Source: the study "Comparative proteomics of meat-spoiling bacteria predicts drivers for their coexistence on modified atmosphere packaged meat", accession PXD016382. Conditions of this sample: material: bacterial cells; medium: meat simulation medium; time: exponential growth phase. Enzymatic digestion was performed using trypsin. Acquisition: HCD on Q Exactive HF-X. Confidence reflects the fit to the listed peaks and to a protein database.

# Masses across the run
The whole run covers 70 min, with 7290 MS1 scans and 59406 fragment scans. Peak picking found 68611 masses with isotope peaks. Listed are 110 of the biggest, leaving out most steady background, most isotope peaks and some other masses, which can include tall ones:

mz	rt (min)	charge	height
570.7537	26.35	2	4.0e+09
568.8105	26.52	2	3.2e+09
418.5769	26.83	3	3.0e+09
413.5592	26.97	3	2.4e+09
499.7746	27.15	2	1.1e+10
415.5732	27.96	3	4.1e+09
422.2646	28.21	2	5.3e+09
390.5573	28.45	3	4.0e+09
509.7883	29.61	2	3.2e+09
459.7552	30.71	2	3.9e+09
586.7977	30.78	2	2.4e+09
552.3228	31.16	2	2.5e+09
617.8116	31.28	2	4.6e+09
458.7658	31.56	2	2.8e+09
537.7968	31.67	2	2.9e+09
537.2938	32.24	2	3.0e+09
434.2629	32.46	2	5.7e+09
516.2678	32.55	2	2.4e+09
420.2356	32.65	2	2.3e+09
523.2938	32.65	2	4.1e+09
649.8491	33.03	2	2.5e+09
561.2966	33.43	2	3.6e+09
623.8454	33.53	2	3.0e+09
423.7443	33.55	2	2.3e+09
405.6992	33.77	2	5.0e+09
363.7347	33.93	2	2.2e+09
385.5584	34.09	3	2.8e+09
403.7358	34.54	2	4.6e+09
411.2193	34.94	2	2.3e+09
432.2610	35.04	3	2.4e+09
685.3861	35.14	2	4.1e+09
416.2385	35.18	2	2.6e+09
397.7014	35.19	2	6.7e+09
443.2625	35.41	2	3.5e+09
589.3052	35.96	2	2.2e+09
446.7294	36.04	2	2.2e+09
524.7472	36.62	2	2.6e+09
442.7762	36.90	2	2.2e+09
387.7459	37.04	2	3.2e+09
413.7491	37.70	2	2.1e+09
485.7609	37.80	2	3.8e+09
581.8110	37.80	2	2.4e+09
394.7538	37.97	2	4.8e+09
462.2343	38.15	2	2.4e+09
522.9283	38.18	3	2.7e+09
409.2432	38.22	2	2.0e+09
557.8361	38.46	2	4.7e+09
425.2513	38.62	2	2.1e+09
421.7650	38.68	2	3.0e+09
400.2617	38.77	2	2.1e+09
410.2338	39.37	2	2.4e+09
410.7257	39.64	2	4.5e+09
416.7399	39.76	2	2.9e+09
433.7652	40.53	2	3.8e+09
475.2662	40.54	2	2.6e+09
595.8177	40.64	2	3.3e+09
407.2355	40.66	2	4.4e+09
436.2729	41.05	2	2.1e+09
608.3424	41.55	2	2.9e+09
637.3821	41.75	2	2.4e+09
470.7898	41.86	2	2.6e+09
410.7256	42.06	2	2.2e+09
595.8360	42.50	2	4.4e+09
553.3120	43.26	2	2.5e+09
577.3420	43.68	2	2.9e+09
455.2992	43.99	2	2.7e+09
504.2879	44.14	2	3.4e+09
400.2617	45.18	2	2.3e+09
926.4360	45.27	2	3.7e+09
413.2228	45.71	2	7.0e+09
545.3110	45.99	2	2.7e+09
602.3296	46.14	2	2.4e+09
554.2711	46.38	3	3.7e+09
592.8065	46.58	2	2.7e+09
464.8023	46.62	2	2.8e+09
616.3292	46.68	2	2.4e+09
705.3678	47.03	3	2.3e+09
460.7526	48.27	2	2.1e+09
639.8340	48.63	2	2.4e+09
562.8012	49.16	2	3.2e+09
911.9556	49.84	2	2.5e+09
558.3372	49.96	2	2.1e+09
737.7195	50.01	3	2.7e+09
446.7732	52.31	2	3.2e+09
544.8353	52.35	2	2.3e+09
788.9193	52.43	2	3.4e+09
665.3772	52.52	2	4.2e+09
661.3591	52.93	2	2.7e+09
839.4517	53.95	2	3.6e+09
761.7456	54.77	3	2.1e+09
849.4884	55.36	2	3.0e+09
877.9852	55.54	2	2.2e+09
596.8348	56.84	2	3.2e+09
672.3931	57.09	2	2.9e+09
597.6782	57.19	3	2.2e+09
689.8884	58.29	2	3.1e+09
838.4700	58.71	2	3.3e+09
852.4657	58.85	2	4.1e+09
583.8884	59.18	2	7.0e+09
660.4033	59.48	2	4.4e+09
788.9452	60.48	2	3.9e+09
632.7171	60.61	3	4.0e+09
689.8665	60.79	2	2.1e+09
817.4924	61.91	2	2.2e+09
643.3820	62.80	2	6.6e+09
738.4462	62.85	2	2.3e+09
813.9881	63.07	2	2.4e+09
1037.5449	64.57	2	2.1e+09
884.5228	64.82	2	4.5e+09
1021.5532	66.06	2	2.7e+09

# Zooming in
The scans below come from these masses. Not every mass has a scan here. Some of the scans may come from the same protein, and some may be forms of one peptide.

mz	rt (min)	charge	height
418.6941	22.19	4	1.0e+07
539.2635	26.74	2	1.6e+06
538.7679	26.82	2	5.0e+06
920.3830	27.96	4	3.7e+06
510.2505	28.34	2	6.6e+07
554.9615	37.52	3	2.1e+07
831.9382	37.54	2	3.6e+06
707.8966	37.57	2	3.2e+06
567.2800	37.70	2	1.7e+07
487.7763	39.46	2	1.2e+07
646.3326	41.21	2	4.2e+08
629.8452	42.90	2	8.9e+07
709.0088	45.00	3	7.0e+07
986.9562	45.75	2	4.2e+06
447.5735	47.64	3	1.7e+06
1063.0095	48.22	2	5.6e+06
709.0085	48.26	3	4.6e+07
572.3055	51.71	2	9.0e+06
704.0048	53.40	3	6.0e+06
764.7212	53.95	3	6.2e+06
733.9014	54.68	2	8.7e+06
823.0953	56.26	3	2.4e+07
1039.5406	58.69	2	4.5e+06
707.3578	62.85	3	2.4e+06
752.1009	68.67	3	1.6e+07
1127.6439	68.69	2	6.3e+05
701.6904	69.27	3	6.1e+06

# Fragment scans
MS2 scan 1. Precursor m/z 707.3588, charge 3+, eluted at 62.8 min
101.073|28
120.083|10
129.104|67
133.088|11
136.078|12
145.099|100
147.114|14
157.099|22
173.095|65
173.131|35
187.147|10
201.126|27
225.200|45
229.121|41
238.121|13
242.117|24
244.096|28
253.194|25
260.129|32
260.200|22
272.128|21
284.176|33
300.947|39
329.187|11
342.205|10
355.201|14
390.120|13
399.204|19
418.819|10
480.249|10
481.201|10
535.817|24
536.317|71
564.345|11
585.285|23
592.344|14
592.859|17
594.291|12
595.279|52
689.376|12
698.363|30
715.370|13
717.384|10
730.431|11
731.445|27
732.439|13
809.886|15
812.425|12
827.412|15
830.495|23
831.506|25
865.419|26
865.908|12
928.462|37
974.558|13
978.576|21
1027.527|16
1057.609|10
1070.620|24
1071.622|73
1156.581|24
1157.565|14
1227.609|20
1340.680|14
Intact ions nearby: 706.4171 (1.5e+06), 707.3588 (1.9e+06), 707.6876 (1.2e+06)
Assignments:
Q immonium: 101.073
y1-H2O: 129.104
a2: 145.099
y1: 147.114
b2: 173.095
b3-H2O: 242.117
b3: 260.129
y2: 284.176
int. SLQ: 329.187
b4-H2O: 355.201
y3: 399.204
y4: 585.285
y5: 698.363
y13²⁺: 809.886
y6: 827.412
y14-NH3²⁺: 865.419
y7: 928.462
y8: 1027.527
y9: 1156.581
y10: 1227.609
y11: 1340.680
Call: TASLQMM(+15.99)LAEVTELWDHK picked at isotope +1
Conf.: 0.60
Alternatives: TASLQM(+15.99)MLAEVTELWDHK picked at isotope +1, 0.40
Same sequence; the site is what is uncertain.
Protein: DUF910 domain-containing protein (yqgQ, A0A1D2KQ53)

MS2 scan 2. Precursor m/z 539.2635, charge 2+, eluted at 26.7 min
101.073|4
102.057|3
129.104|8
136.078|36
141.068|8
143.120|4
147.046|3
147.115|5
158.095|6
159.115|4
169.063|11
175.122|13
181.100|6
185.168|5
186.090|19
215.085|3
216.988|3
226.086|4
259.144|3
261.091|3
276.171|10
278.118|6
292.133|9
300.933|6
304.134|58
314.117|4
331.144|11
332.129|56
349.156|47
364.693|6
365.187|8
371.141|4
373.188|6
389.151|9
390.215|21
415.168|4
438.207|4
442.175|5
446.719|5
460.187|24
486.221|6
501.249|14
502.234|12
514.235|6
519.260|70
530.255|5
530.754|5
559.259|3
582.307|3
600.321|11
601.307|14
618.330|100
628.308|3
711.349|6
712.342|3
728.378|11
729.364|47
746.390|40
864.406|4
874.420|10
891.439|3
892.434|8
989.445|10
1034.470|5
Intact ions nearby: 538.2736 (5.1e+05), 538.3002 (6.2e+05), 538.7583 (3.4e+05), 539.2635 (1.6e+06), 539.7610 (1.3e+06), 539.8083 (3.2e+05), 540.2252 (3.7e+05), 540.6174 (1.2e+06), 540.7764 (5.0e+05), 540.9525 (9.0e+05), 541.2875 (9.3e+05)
Assignments:
E immonium: 102.057
Y immonium: 136.078
a2: 158.095
b2-NH3: 169.063
y1: 175.122
b2: 186.090
y2-NH3: 259.144
y2: 276.171
int. NY: 278.118
b3-H2O: 331.144
b3-NH3: 332.129
b3: 349.156
y6²⁺: 365.187
y3-NH3: 373.188
int. NYQ(-17.03): 389.151
y3: 390.215
y7-NH3²⁺: 438.207
b4-H2O: 442.175
y7²⁺: 446.719
b4: 460.187
y4-H2O: 501.249
y4-NH3: 502.234
y4: 519.260
precursor-H2O²⁺: 530.255
precursor-H2O²⁺+i: 530.754
b5: 559.259
y5-H2O: 600.321
y5-NH3: 601.307
y5: 618.330
y6-H2O: 711.349
y6-NH3: 712.342
y6: 729.364
y7-H2O: 874.420
y7: 892.434
y8-NH3: 989.445
Call: ANYQ(-17.03)VENTR
Conf.: 0.40
Protein: DNA-directed RNA polymerase subunit alpha (rpoA, A0A1D2KUK9), if the peptide is right

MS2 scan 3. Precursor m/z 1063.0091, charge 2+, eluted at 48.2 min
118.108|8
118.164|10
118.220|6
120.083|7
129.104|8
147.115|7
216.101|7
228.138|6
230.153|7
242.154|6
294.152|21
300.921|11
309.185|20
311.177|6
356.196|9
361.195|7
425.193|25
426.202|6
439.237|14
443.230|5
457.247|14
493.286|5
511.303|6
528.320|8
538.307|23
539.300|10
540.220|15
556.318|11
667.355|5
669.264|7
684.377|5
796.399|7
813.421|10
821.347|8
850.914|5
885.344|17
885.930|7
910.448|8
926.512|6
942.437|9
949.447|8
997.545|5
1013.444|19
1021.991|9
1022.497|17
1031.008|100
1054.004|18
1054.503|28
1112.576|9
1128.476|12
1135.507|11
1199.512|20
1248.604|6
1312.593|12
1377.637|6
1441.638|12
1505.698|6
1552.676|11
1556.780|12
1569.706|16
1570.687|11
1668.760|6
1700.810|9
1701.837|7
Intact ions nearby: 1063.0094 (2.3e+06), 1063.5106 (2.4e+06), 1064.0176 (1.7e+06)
Assignments:
y1-H2O: 129.104
y1: 147.115
int. NT: 216.101
int. IN: 228.138
y2-CH4SO: 230.153
b3: 242.154
y2: 294.152
b4: 356.196
y3-CH4SO: 361.195
y3: 425.193
b5-H2O: 439.237
int. NTVQ: 443.230
b5: 457.247
a6: 528.320
b6-H2O: 538.307
y4: 540.220
b6: 556.318
b7-NH3: 667.355
y5: 669.264
b7: 684.377
b8-NH3: 796.399
b8: 813.421
y7-CH4SO: 821.347
b16²⁺: 850.914
y7: 885.344
b9: 926.512
y16²⁺: 942.437
y8-CH4SO: 949.447
b10: 997.545
y8: 1013.444
precursor-CH4SO²⁺: 1031.008
precursor-H2O²⁺: 1054.004
precursor-NH3²⁺: 1054.503
b11: 1112.576
y9: 1128.476
y10-CH4SO: 1135.507
y10: 1199.512
y11-CH4SO: 1248.604
y11: 1312.593
y12-CH4SO: 1377.637
y12: 1441.638
y13-CH4SO: 1505.698
y13-NH3: 1552.676
y13: 1569.706
y14: 1668.760
b16: 1700.810
Call: AGINTVQELADKSEEDMM(+15.99)K
Conf.: 0.95
Protein: DNA-directed RNA polymerase subunit alpha (rpoA, A0A1D2KUK9)

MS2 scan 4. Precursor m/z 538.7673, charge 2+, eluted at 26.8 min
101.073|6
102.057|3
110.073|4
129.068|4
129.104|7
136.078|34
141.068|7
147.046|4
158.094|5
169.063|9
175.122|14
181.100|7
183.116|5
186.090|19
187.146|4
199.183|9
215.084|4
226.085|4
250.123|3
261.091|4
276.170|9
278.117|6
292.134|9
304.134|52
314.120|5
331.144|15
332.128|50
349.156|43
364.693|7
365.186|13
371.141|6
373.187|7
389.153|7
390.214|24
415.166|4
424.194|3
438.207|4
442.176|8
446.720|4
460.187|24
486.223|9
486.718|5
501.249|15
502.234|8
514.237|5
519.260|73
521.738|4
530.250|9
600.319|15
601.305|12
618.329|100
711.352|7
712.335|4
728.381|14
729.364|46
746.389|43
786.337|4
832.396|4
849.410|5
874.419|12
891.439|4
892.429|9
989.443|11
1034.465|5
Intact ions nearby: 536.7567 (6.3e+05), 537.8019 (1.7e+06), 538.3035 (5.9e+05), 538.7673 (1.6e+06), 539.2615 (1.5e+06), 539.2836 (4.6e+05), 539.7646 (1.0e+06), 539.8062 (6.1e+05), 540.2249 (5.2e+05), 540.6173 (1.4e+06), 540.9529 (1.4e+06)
Assignments: -
Call: unidentified

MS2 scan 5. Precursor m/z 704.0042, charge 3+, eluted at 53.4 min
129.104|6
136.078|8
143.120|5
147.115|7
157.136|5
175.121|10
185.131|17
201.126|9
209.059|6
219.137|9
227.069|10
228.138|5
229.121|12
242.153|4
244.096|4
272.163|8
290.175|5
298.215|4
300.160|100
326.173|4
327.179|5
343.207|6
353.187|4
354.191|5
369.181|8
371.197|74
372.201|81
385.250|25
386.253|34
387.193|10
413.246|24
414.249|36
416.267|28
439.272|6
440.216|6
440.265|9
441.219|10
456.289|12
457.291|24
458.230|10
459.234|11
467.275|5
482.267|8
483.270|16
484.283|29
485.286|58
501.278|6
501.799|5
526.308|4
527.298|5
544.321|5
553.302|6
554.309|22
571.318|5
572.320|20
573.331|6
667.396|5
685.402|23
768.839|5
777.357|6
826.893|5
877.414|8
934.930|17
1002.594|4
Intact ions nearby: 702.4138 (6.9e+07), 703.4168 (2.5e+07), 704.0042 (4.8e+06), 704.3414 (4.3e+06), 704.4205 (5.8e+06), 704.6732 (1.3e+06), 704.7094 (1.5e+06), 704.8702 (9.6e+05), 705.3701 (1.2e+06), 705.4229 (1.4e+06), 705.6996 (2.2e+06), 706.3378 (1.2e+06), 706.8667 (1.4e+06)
Against scan 3, this peptide measures about 15.01 Da lighter. Shared peaks include scan 3's b3 and y1. Shifted by that mass, divided by the ion's charge: that scan's y16²⁺ to 934.930.
Assignments:
y1-H2O: 129.104
y1: 147.115
b3: 242.153
b5-H2O: 440.216
b5: 458.230
y13-NH3²⁺: 768.839
y13²⁺: 777.357
y14²⁺: 826.893
y15²⁺: 877.414
y16²⁺: 934.930
Call: AGIN(+0.98)TVQELADKSEEDMMK
Conf.: 0.75
Protein: DNA-directed RNA polymerase subunit alpha (rpoA, A0A1D2KUK9), if the peptide is right

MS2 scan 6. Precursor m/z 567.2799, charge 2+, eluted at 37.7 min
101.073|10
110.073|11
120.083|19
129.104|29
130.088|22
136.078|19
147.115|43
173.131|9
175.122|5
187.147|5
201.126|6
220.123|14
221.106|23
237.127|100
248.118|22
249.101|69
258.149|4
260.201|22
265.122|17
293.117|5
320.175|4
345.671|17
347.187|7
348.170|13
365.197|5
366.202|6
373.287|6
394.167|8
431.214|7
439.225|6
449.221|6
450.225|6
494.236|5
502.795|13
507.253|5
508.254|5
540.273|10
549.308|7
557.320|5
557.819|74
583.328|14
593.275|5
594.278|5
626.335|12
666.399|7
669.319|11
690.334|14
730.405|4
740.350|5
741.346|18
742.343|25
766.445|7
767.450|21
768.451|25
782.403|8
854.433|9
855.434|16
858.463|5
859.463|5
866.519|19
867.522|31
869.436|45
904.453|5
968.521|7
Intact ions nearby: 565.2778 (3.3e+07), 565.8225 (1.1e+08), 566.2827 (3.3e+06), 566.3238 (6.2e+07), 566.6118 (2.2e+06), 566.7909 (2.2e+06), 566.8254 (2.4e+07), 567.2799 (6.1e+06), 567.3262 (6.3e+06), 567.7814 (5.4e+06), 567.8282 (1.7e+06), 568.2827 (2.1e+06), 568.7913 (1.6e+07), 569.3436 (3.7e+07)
Assignments:
y1-H2O: 129.104
y1-NH3: 130.088
Y immonium: 136.078
y1: 147.115
a2: 237.127
y2-H2O: 258.149
b2: 265.122
int. ETY: 394.167
y3: 439.225
int. IETY: 507.253
y4: 540.273
y5: 669.319
y6: 782.403
y7: 869.436
Call: TYSIETYEK
Conf.: 0.99
Protein: Class I SAM-dependent methyltransferase (yqeM, A0A1D2LZ68)

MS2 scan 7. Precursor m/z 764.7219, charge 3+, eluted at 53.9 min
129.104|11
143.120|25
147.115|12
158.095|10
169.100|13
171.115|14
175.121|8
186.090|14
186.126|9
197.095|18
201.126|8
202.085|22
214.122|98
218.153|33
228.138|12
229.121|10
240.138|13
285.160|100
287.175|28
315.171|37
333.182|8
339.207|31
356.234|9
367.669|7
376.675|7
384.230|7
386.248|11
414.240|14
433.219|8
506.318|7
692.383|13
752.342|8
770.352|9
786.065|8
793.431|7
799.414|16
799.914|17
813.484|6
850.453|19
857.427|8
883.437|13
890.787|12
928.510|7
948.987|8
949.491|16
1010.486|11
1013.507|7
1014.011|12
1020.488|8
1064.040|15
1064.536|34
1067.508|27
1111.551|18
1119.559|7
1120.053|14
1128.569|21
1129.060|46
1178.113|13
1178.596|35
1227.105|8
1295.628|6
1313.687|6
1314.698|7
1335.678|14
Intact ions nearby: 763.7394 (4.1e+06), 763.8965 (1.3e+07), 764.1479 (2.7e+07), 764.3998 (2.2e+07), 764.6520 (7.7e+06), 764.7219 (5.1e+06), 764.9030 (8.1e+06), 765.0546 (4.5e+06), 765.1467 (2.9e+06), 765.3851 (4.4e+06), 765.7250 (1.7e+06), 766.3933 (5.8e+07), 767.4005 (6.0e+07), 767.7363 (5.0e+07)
Assignments:
y1-NH3: 158.095
y1: 175.121
b7-H2O²⁺: 376.675
b8-H2O²⁺: 433.219
y4: 506.318
y6: 692.383
b7-H2O: 752.342
b7: 770.352
y7: 793.431
y8: 850.453
b8: 883.437
y9: 1010.486
y10: 1067.508
b10: 1111.551
y12: 1295.628
Call: HTQSQSTLLDLGC(+57.02)GTGEFALR picked at isotope +1
Conf.: 0.99
Protein: Class I SAM-dependent methyltransferase (yqeM, A0A1D2LZ68)

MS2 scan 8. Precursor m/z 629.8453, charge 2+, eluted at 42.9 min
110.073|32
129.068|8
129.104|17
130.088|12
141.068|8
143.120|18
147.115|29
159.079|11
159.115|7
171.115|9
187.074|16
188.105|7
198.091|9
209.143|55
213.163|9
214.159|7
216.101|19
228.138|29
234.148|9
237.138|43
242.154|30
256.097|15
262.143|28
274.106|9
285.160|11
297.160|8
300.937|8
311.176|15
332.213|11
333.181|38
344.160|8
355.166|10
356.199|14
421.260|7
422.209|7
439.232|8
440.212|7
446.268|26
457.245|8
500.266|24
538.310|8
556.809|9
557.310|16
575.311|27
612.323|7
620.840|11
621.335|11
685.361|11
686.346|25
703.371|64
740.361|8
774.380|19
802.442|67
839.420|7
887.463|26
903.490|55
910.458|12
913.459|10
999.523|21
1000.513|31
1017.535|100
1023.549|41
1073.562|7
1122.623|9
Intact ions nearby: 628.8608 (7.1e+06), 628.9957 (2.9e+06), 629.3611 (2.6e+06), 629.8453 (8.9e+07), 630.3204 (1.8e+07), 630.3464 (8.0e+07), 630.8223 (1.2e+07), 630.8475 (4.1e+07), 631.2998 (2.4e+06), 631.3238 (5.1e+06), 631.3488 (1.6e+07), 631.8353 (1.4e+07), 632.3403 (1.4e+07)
Compared with scan 3, the neutral mass is about 866.33 Da lighter. The peaks in common include scan 3's b3, b4, b5 and y1. Moved by the same mass: scan 3's y9 to 262.143 (y2 here), y10 to 333.181 (y3 here), y11 to 446.268 (y4 here), y12 to 575.311 (y5 here), y13 to 703.371 (y6 here).
Assignments:
b2: 129.068
y1-H2O: 129.104
y1-NH3: 130.088
int. GI-CO: 143.120
y1: 147.115
int. AD-CO: 159.079
int. GI: 171.115
int. AD: 187.074
int. NT-CO: 188.105
int. NT-H2O: 198.091
a3: 214.159
int. NT: 216.101
int. IN: 228.138
b3: 242.154
y2: 262.143
int. GIN: 285.160
y3: 333.181
b4: 356.199
b5-H2O: 439.232
y4: 446.268
b5: 457.245
y9-H2O²⁺: 500.266
b6-H2O: 538.310
y10-H2O²⁺: 556.809
y5: 575.311
precursor-H2O²⁺: 620.840
precursor-NH3²⁺: 621.335
y6-H2O: 685.361
y6-NH3: 686.346
y6: 703.371
y7: 802.442
y8: 903.490
y9-H2O: 999.523
y9-NH3: 1000.513
y9: 1017.535
Call: AGINTVQELADK
Conf.: 0.99
Protein: DNA-directed RNA polymerase subunit alpha (rpoA, A0A1D2KUK9)
Likely also present: HVLAVYDDLSK [z=2] - y2 234.148, b2 237.138, b4 421.260, y6 740.361, b8 913.459, y9 1023.549, y10 1122.623

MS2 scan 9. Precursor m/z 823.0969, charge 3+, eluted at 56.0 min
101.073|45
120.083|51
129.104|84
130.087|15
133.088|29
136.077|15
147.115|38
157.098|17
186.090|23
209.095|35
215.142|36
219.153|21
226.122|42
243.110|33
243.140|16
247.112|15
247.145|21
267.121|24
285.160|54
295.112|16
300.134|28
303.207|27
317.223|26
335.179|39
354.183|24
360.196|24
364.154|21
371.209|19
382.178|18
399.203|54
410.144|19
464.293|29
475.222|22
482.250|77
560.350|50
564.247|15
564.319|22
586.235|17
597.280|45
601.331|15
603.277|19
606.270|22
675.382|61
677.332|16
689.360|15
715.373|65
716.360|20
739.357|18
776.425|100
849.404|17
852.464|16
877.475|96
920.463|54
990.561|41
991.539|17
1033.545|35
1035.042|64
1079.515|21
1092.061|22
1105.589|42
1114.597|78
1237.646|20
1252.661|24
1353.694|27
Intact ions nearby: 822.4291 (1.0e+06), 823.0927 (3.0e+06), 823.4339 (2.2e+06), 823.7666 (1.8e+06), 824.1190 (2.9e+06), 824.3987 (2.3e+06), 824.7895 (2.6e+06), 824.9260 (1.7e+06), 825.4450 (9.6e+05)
Assignments:
Q immonium: 101.073
F immonium: 120.083
a2: 129.104
y1-NH3: 130.087
y1: 147.115
b2: 157.098
int. GQ: 186.090
int. LT: 215.142
b3: 285.160
int. GQN: 300.134
y3: 303.207
int. TFD: 364.154
a4: 371.209
b4-NH3: 382.178
b4: 399.203
y6: 560.350
y7: 675.382
b13²⁺: 739.357
y8: 776.425
y9: 877.475
y10: 990.561
y19²⁺: 1035.042
y20²⁺: 1092.061
y11: 1105.589
y12: 1252.661
Call: VGQNPDFDKLTFDLTTDGSIGVK
Conf.: 0.99
Protein: DNA-directed RNA polymerase subunit alpha (rpoA, A0A1D2KUK9)

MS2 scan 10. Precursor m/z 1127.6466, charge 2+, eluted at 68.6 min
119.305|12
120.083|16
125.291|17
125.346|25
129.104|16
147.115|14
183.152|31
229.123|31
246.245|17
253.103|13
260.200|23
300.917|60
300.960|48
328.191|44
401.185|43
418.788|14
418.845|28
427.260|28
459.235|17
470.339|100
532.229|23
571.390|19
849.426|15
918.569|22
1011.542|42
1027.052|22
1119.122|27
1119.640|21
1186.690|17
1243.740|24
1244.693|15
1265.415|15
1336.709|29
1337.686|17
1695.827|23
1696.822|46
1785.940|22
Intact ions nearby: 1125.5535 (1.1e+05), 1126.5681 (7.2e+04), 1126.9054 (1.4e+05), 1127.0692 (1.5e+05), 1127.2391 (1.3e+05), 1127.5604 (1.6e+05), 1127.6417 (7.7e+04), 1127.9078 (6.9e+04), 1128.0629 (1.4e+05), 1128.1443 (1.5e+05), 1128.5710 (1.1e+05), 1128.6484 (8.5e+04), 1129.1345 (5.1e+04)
Assignments:
F immonium: 120.083
y1-H2O: 129.104
y1: 147.115
y2: 260.200
b3: 401.185
y4: 470.339
b4: 532.229
y5: 571.390
y8: 918.569
b9: 1011.542
precursor-NH3²⁺: 1119.122
y11: 1243.740
b12: 1336.709
Call: REDMPIGVLPIDSIFTPILK
Conf.: 0.90
Protein: DNA-directed RNA polymerase subunit alpha (rpoA, A0A1D2KUK9)

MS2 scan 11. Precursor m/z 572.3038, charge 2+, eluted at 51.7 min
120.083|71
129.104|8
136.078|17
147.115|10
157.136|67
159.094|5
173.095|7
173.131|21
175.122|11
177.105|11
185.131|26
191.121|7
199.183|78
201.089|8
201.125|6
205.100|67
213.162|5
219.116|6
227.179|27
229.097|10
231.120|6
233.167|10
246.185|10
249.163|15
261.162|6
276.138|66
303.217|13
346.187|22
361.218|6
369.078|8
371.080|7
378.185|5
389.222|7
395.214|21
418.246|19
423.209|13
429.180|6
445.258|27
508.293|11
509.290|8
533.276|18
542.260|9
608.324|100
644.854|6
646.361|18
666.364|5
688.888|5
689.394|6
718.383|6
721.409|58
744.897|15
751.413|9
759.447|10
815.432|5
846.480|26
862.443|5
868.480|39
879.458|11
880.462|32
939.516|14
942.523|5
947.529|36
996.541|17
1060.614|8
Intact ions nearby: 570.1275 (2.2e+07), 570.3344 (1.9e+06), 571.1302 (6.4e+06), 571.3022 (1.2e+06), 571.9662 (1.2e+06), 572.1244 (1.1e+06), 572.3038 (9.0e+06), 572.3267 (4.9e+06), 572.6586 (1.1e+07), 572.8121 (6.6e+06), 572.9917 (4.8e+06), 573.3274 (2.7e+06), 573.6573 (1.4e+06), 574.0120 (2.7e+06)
Assignments:
F immonium: 120.083
Y immonium: 136.078
y1: 175.122
a2: 177.105
int. AF-CO: 191.121
b2: 205.100
int. AF: 219.116
int. FI-CO: 233.167
int. FI: 261.162
b3: 276.138
y3: 346.187
int. GAFI: 389.222
a4: 395.214
b4: 423.209
y4: 445.258
y5: 608.324
y6: 721.409
y7: 868.480
y8: 939.516
y9: 996.541
Call: FGAFIYVGNR
Conf.: 0.90
Protein: DUF910 domain-containing protein (yqgQ, A0A1D2KQ53)

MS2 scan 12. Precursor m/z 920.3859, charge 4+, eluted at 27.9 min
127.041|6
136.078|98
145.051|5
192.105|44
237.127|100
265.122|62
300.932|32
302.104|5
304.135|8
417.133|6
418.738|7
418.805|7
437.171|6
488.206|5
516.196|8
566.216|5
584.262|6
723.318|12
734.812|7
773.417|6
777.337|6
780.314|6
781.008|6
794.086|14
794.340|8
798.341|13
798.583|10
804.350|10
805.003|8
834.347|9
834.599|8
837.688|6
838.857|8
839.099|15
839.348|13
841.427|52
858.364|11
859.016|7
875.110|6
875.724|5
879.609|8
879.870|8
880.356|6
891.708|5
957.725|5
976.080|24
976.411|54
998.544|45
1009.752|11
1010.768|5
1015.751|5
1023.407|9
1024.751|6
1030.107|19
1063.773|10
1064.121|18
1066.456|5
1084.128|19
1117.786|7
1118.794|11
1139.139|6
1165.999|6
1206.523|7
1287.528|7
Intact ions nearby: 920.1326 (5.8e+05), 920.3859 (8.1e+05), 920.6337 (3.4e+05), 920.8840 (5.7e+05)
Assignments: -
Call: no peptide assigned

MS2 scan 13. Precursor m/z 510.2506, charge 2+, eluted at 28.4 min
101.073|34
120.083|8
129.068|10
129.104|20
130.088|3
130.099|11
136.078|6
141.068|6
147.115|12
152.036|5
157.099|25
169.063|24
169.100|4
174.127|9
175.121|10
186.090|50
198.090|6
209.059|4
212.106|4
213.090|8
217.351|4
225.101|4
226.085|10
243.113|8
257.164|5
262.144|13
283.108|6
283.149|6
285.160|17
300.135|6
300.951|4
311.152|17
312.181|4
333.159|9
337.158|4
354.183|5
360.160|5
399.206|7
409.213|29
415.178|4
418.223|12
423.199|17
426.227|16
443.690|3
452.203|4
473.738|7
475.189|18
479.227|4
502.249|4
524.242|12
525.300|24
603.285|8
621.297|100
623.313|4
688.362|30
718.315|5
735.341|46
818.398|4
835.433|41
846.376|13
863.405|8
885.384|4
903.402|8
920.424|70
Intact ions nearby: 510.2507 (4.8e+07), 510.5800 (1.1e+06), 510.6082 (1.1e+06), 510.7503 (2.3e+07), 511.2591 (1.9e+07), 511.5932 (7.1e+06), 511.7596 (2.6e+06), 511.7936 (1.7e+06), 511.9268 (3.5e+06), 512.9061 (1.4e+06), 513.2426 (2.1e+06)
Against scan 9, this peptide measures about 1447.78 Da lighter. Recurring here: scan 9's b2, b3, b4 and y1. Shifted by that mass, divided by the ion's charge: that scan's y19²⁺ to 311.152 (y5²⁺ here).
Assignments:
Q immonium: 101.073
F immonium: 120.083
a2: 129.104
y1-NH3: 130.088
y1: 147.115
b2: 157.099
int. GQ: 186.090
int. NP: 212.106
int. PD: 213.090
int. QN: 243.113
a3: 257.164
y2: 262.144
b3: 285.160
int. GQN: 300.135
y5²⁺: 311.152
int. PDF: 360.160
b4: 399.206
y3: 409.213
y7-H2O²⁺: 423.199
y8-NH3²⁺: 452.203
int. PDFD: 475.189
b5-NH3: 479.227
y4: 524.242
y5-H2O: 603.285
y5: 621.297
y6-NH3: 718.315
y6: 735.341
y7-NH3: 846.376
y7: 863.405
y8-NH3: 903.402
y8: 920.424
Call: VGQNPDFDK
Conf.: 0.99
Protein: DNA-directed RNA polymerase subunit alpha (rpoA, A0A1D2KUK9)

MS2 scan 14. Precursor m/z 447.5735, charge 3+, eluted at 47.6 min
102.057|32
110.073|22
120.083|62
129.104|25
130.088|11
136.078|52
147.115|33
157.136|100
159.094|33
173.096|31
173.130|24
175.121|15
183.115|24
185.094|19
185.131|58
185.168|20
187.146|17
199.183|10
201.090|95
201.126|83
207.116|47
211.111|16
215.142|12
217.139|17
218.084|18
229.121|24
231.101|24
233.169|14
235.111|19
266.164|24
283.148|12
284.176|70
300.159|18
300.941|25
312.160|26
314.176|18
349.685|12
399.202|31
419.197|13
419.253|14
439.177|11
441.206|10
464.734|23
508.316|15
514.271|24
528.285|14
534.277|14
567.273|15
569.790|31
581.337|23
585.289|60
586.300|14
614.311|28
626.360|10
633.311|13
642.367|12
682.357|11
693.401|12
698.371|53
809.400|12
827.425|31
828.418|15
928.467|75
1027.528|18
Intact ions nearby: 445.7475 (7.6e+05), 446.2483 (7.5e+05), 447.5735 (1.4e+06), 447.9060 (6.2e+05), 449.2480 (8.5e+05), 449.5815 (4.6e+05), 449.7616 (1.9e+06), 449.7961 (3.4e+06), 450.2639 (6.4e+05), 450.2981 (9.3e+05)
Assignments:
E immonium: 102.057
H immonium: 110.073
y1-H2O: 129.104
y1-NH3: 130.088
y1: 147.115
a2: 157.136
W immonium: 159.094
int. AE-CO: 173.096
int. VT-CO: 173.130
int. VT-H2O: 183.115
b2: 185.131
int. AE: 201.090
int. VT: 201.126
int. EV-H2O: 211.111
int. EV: 229.121
int. TE: 231.101
y2-H2O: 266.164
y2: 284.176
int. AEV: 300.159
b3: 314.176
y5²⁺: 349.685
y3: 399.202
int. WDH: 439.177
y7²⁺: 464.734
y8²⁺: 514.271
y4-H2O: 567.273
y9-H2O²⁺: 569.790
y4: 585.289
y10²⁺: 614.311
y5: 698.371
y6-H2O: 809.400
y6: 827.425
y7: 928.467
y8: 1027.528
Call: LAEVTELWDHK
Conf.: 0.99
Protein: DUF910 domain-containing protein (yqgQ, A0A1D2KQ53)

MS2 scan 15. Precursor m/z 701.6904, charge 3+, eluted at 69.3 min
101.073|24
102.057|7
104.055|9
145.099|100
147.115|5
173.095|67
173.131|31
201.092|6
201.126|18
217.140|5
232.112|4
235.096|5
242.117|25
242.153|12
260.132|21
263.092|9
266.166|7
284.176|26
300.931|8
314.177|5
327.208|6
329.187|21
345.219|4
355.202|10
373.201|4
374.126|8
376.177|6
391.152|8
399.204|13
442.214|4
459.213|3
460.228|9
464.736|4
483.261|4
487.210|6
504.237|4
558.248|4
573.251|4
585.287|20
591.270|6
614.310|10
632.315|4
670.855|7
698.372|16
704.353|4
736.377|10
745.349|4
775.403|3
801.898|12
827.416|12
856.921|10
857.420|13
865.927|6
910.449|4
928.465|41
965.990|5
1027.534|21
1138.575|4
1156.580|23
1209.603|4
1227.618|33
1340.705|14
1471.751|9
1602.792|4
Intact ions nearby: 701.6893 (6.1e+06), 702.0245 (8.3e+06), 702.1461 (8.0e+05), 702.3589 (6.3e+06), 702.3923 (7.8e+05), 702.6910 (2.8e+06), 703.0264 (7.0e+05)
Relative to scan 14, the neutral mass is about 762.35 Da heavier. Shared peaks include that scan's y3, y4, y5, y6, y7, y7²⁺, y8 and y10²⁺.
Assignments:
Q immonium: 101.073
E immonium: 102.057
M immonium: 104.055
a2: 145.099
y1: 147.115
b2: 173.095
int. SL-CO: 173.131
int. AE: 201.092
int. SL: 201.126
int. MM-CO: 235.096
b3-H2O: 242.117
int. LQ: 242.153
int. MM: 263.092
y2-H2O: 266.166
y2: 284.176
int. LAE: 314.177
int. SLQ: 329.187
b4-H2O: 355.202
int. MML: 376.177
int. QMM: 391.152
y3: 399.204
int. EVTE: 459.213
int. SLQM: 460.228
y7²⁺: 464.736
b5-H2O: 483.261
int. LQMM: 504.237
y4: 585.287
y10²⁺: 614.310
b6: 632.315
y11²⁺: 670.855
y5: 698.372
y12²⁺: 736.377
b7-H2O: 745.349
y13²⁺: 801.898
y6: 827.416
y14-H2O²⁺: 856.921
y14-NH3²⁺: 857.420
y14²⁺: 865.927
y7-H2O: 910.449
y7: 928.465
y16²⁺: 965.990
y8: 1027.534
y9-H2O: 1138.575
y9: 1156.580
y10-H2O: 1209.603
y10: 1227.618
y11: 1340.705
y12: 1471.751
y13: 1602.792
Call: TASLQMMLAEVTELWDHK
Conf.: 0.99
Protein: DUF910 domain-containing protein (yqgQ, A0A1D2KQ53)

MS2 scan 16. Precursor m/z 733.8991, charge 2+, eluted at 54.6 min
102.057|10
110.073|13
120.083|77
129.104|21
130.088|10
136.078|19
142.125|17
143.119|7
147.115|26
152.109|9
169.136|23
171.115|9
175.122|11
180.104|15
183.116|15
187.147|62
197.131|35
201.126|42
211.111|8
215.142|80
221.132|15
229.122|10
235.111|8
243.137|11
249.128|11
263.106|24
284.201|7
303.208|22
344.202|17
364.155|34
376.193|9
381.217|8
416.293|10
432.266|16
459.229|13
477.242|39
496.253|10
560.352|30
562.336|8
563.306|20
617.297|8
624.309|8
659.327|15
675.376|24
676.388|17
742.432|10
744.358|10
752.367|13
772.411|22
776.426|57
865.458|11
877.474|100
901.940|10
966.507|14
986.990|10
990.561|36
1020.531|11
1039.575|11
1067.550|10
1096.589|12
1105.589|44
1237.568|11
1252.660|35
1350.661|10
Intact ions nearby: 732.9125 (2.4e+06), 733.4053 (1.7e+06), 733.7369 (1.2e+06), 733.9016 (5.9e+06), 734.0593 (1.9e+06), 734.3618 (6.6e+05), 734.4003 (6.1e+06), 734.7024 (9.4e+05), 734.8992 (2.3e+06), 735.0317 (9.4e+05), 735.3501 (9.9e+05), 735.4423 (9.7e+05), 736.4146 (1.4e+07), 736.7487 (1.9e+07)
Relative to scan 9, the neutral mass is about 1000.49 Da lighter. Recurring here: scan 9's y3, y6, y7, y8, y9, y10, y11 and y12.
Assignments:
F immonium: 120.083
y1-H2O: 129.104
y1-NH3: 130.088
int. IG-CO: 143.119
y1: 147.115
int. IG: 171.115
int. SI-H2O: 183.116
a2: 187.147
b2-H2O: 197.131
int. SI: 201.126
b2: 215.142
int. TF-CO: 221.132
int. DL: 229.122
int. FD-CO: 235.111
int. TF: 249.128
int. FD: 263.106
y3: 303.208
b3-H2O: 344.202
int. TFD: 364.155
int. FDL: 376.193
y4: 416.293
b4-H2O: 459.229
b4: 477.242
y6: 560.352
y7: 675.376
y8: 776.426
y9: 877.474
y10: 990.561
y11: 1105.589
y12: 1252.660
Call: LTFDLTTDGSIGVK
Conf.: 0.99
Protein: DNA-directed RNA polymerase subunit alpha (rpoA, A0A1D2KUK9)

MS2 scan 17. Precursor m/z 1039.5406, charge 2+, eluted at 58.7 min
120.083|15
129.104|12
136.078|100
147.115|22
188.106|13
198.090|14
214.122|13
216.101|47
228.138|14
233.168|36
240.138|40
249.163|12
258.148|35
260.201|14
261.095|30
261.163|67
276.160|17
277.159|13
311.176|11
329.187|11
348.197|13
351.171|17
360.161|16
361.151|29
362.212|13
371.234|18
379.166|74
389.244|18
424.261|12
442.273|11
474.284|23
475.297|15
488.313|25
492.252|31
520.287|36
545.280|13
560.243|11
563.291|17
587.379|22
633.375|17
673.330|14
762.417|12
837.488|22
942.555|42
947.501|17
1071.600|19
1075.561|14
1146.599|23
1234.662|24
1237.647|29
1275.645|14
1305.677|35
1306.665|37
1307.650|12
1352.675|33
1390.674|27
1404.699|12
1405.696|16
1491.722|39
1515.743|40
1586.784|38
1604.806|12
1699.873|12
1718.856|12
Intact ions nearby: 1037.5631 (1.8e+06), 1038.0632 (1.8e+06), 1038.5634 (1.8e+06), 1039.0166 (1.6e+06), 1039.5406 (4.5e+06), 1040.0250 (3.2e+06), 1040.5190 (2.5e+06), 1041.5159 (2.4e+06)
Assignments:
F immonium: 120.083
y1-H2O: 129.104
y1: 147.115
a2: 233.168
y2-H2O: 258.148
b2: 261.163
y2: 276.160
int. NLT-H2O: 311.176
int. NLT: 329.187
y3-H2O: 371.234
y3: 389.244
y4: 520.287
y5: 633.375
y6: 762.417
y8: 947.501
y9: 1075.561
y10: 1146.599
y11: 1275.645
y12: 1390.674
y13: 1491.722
y14-H2O: 1586.784
y14: 1604.806
y15: 1718.856
Call: IFVNLTDEAQNAEIMIEK
Conf.: 0.99
Protein: DNA-directed RNA polymerase subunit alpha (rpoA, A0A1D2KUK9)

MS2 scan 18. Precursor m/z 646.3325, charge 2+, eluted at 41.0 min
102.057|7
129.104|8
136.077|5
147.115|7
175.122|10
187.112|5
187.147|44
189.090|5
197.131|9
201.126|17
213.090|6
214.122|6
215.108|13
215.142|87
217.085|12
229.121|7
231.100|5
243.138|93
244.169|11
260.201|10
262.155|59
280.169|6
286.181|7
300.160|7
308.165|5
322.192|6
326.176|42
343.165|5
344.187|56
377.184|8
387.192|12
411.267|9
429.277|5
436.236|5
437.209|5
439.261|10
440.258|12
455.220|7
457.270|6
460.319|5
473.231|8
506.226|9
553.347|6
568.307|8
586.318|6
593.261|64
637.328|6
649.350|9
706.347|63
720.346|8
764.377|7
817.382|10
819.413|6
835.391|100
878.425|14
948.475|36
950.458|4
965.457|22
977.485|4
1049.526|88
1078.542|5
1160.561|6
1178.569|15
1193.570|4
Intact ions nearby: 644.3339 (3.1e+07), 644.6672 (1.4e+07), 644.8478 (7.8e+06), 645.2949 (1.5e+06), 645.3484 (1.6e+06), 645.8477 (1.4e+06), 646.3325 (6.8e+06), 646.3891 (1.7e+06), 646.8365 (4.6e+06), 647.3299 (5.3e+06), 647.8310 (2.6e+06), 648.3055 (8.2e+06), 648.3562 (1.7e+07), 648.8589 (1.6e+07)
Assignments:
E immonium: 102.057
y1: 175.122
int. SE-CO: 189.090
int. IS: 201.126
int. ET-H2O: 213.090
a2: 215.142
int. SE: 217.085
int. ET: 231.100
b2: 243.138
y2: 262.155
b3-H2O: 326.176
b3: 344.187
y3: 377.184
a4: 429.277
b4-H2O: 439.261
b4: 457.270
int. ETIE: 473.231
y4: 506.226
b5-H2O: 568.307
b5: 586.318
y5: 593.261
precursor-H2O²⁺: 637.328
y6: 706.347
y7-H2O: 817.382
y7: 835.391
y8: 948.475
y9: 1049.526
y10-H2O: 1160.561
y10: 1178.569
Call: IETIEISEDSR
Conf.: 0.99
Protein: DNA-directed RNA polymerase subunit alpha (rpoA, A0A1D2KUK9)
Likely also present: VNEMVEAMAGNK [z=2] - y1 147.115, b2 214.122, b3 343.165, y7 720.346, y8 819.413, y9 950.458

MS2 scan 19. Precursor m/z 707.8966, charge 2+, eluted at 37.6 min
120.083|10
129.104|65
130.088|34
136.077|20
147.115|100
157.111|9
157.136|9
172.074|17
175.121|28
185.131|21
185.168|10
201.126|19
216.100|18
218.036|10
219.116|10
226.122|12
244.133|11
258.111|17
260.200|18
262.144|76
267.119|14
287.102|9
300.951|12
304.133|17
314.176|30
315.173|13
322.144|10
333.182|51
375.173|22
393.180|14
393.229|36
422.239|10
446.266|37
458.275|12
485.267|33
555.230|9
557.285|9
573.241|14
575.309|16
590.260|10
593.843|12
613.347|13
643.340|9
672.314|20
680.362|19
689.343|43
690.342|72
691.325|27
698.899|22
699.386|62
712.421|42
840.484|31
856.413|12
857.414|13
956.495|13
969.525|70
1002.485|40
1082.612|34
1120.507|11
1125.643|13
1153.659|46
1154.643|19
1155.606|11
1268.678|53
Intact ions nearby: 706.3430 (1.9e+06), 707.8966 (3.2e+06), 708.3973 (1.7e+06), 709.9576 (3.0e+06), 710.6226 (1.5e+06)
Compared with scan 8, this peptide measures about 156.10 Da heavier. Recurring here: that scan's y1, y2, y3, y4 and y5. Shifted by that mass: that scan's b5 to 613.347 (b6 here).
Assignments:
y1-H2O: 129.104
y1-NH3: 130.088
y1: 147.115
int. LA-CO: 157.136
int. LA: 185.131
int. TV: 201.126
int. NT: 216.100
y2-H2O: 244.133
int. QE: 258.111
y2: 262.144
int. ELA: 314.176
y3-H2O: 315.173
y3: 333.182
y4: 446.266
b9²⁺: 485.267
y5: 575.309
b6: 613.347
precursor-NH3²⁺: 699.386
b7: 712.421
b8: 840.484
b9: 969.525
b10: 1082.612
b11: 1153.659
b12: 1268.678
Call: RAGINTVQELADK
Conf.: 0.99
Protein: DNA-directed RNA polymerase subunit alpha (rpoA, A0A1D2KUK9)

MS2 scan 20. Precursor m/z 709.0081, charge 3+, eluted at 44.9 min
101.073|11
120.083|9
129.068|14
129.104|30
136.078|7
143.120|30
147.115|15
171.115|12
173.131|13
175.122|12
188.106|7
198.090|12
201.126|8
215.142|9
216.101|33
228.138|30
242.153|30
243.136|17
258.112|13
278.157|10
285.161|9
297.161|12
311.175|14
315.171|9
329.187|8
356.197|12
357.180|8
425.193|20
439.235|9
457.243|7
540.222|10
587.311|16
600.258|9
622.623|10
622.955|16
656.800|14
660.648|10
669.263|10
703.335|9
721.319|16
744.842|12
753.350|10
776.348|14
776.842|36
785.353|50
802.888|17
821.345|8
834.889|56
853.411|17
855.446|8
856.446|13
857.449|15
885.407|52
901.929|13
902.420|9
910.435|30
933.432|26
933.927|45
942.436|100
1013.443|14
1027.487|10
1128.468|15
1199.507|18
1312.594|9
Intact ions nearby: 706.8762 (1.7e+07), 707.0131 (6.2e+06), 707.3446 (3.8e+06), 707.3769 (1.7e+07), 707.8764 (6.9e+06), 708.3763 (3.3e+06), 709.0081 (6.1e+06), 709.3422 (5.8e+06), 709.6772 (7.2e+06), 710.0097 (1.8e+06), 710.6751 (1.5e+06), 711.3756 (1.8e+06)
The same neutral mass as scan 3, at another charge, but 3 min earlier. A modification may sit on another residue here, which would move the fragments between the two sites. Shared peaks include that scan's y3, y4, y5, y8, y9, y10, y11 and y16²⁺.
Assignments:
a2: 101.073
b2: 129.068
y1-H2O: 129.104
int. GI-CO: 143.120
y1: 147.115
int. GI: 171.115
int. TV-CO: 173.131
int. NT-CO: 188.106
int. NT-H2O: 198.090
int. TV: 201.126
int. EL-CO: 215.142
int. NT: 216.101
int. IN: 228.138
b3: 242.153
int. EL: 243.136
int. QE: 258.112
y2: 278.157
int. GIN: 285.161
int. NTV-H2O: 297.161
int. INT-H2O: 311.175
int. NTV: 315.171
int. INT: 329.187
b4: 356.197
int. VQE: 357.180
y3: 425.193
b5-H2O: 439.235
b5: 457.243
y4: 540.222
y10²⁺: 600.258
y11²⁺: 656.800
y5: 669.263
precursor-NH3³⁺: 703.335
y12²⁺: 721.319
y13-CH4SO²⁺: 753.350
y13-H2O²⁺: 776.348
y13-NH3²⁺: 776.842
y13²⁺: 785.353
y14-CH4SO²⁺: 802.888
y7-CH4SO: 821.345
y14²⁺: 834.889
y15-CH4SO²⁺: 853.411
y15²⁺: 885.407
y16-CH4SO²⁺: 910.435
y16-H2O²⁺: 933.432
y16-NH3²⁺: 933.927
y16²⁺: 942.436
y8: 1013.443
y18²⁺: 1027.487
y9: 1128.468
y10: 1199.507
y11: 1312.594
Call: AGINTVQELADKSEEDM(+15.99)MK
Conf.: 0.90
Alternatives: AGINTVQELADKSEEDMM(+15.99)K, 0.05
Same sequence; the site is what is uncertain.
Protein: DNA-directed RNA polymerase subunit alpha (rpoA, A0A1D2KUK9)

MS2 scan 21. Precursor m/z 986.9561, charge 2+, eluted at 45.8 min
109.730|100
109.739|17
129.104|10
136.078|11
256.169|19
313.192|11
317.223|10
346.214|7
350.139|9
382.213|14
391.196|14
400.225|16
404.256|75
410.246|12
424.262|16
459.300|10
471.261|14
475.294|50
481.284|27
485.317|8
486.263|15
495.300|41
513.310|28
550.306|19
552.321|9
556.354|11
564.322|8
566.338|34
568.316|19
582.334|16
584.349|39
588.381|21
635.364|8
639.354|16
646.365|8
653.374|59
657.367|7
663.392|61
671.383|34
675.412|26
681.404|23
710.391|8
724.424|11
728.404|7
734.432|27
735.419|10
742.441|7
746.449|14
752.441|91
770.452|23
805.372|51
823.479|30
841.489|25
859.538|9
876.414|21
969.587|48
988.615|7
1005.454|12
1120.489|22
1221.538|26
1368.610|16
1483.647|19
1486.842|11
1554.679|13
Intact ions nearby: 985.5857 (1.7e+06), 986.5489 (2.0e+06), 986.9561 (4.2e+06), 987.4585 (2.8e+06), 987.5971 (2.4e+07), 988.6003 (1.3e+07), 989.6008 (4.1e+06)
Assignments:
a2: 129.104
Y immonium: 136.078
b3: 256.169
y3: 391.196
y7: 805.372
y8: 876.414
y9: 1005.454
y10: 1120.489
y11: 1221.538
y12: 1368.610
y13: 1483.647
y14: 1554.679
Call: VGVYADFTDEAPSETSER
Conf.: 0.99
Protein: Class I SAM-dependent methyltransferase (yqeM, A0A1D2LZ68)

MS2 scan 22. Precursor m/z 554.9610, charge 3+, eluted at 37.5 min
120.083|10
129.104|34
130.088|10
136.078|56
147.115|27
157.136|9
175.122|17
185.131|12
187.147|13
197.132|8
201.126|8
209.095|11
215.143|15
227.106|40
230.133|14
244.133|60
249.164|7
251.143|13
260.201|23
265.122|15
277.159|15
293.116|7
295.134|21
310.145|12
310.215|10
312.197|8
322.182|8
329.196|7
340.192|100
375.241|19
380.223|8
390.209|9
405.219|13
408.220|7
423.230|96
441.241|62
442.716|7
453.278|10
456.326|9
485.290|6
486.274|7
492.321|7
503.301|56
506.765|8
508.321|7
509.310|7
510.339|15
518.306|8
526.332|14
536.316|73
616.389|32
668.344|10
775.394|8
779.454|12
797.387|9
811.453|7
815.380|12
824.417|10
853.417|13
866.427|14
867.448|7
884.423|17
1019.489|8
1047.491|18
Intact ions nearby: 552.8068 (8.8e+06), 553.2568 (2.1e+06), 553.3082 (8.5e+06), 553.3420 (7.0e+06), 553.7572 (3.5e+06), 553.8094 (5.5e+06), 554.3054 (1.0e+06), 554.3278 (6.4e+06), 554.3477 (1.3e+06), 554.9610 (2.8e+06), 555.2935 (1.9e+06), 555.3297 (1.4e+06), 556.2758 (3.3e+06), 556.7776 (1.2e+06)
Assignments:
Y immonium: 136.078
y1: 175.122
a2: 201.126
y3: 375.241
int. YIQ: 405.219
b8²⁺: 442.716
y4-H2O: 485.290
y4-NH3: 486.274
y4: 503.301
y5: 616.389
b6: 668.344
y13²⁺: 775.394
y6: 779.454
b7: 797.387
b8: 884.423
a9: 1019.489
b9: 1047.491
Call: IDRPGEESYIQTVR
Conf.: 0.99
Protein: DNA-binding response regulator (ykoG, A0A1D2KQA7)

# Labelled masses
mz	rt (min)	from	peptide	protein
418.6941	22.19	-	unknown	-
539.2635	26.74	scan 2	ANYQ(-17.03)VENTR (only a guess)	rpoA, if the peptide is right
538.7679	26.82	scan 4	unknown	-
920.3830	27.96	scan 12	unknown	-
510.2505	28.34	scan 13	VGQNPDFDK	rpoA
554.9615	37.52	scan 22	IDRPGEESYIQTVR	ykoG
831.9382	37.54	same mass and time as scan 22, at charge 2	IDRPGEESYIQTVR	ykoG
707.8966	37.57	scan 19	RAGINTVQELADK	rpoA
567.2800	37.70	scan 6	TYSIETYEK	yqeM
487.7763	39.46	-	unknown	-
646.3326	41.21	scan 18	IETIEISEDSR	rpoA
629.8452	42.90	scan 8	AGINTVQELADK	rpoA
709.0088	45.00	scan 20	AGINTVQELADKSEEDM(+15.99)MK (site uncertain)	rpoA
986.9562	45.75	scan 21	VGVYADFTDEAPSETSER	yqeM
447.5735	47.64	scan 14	LAEVTELWDHK	yqgQ
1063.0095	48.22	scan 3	AGINTVQELADKSEEDMM(+15.99)K	rpoA
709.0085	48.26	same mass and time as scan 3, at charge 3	AGINTVQELADKSEEDMM(+15.99)K	rpoA
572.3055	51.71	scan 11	FGAFIYVGNR	yqgQ
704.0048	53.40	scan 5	AGIN(+0.98)TVQELADKSEEDMMK (uncertain)	rpoA, if the peptide is right
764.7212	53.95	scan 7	HTQSQSTLLDLGC(+57.02)GTGEFALR picked at isotope +1	yqeM
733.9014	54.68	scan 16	LTFDLTTDGSIGVK	rpoA
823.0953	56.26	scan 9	VGQNPDFDKLTFDLTTDGSIGVK	rpoA
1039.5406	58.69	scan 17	IFVNLTDEAQNAEIMIEK	rpoA
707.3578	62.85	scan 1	TASLQMM(+15.99)LAEVTELWDHK picked at isotope +1 (site uncertain)	yqgQ
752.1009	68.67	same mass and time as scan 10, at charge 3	REDMPIGVLPIDSIFTPILK	rpoA
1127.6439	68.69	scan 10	REDMPIGVLPIDSIFTPILK	rpoA
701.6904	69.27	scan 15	TASLQMMLAEVTELWDHK	yqgQ

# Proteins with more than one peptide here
- Scans 1, 11, 14 and 15: 3 peptides of DUF910 domain-containing protein (yqgQ, A0A1D2KQ53). These scans cover residues 14-41 of its 73 residues.
- Scans 3, 8, 9, 10, 13, 16, 17, 18, 19 and 20: 9 peptides of DNA-directed RNA polymerase subunit alpha (rpoA, A0A1D2KUK9). These scans cover residues 9-19, 156-175, 185-207, 223-240 and 268-287 of its 314 residues. Scans 2 and 5 may belong here too.
- Scans 6, 7 and 21: 3 peptides of Class I SAM-dependent methyltransferase (yqeM, A0A1D2LZ68). These scans cover residues 31-51, 202-210 and 220-237 of its 244 residues.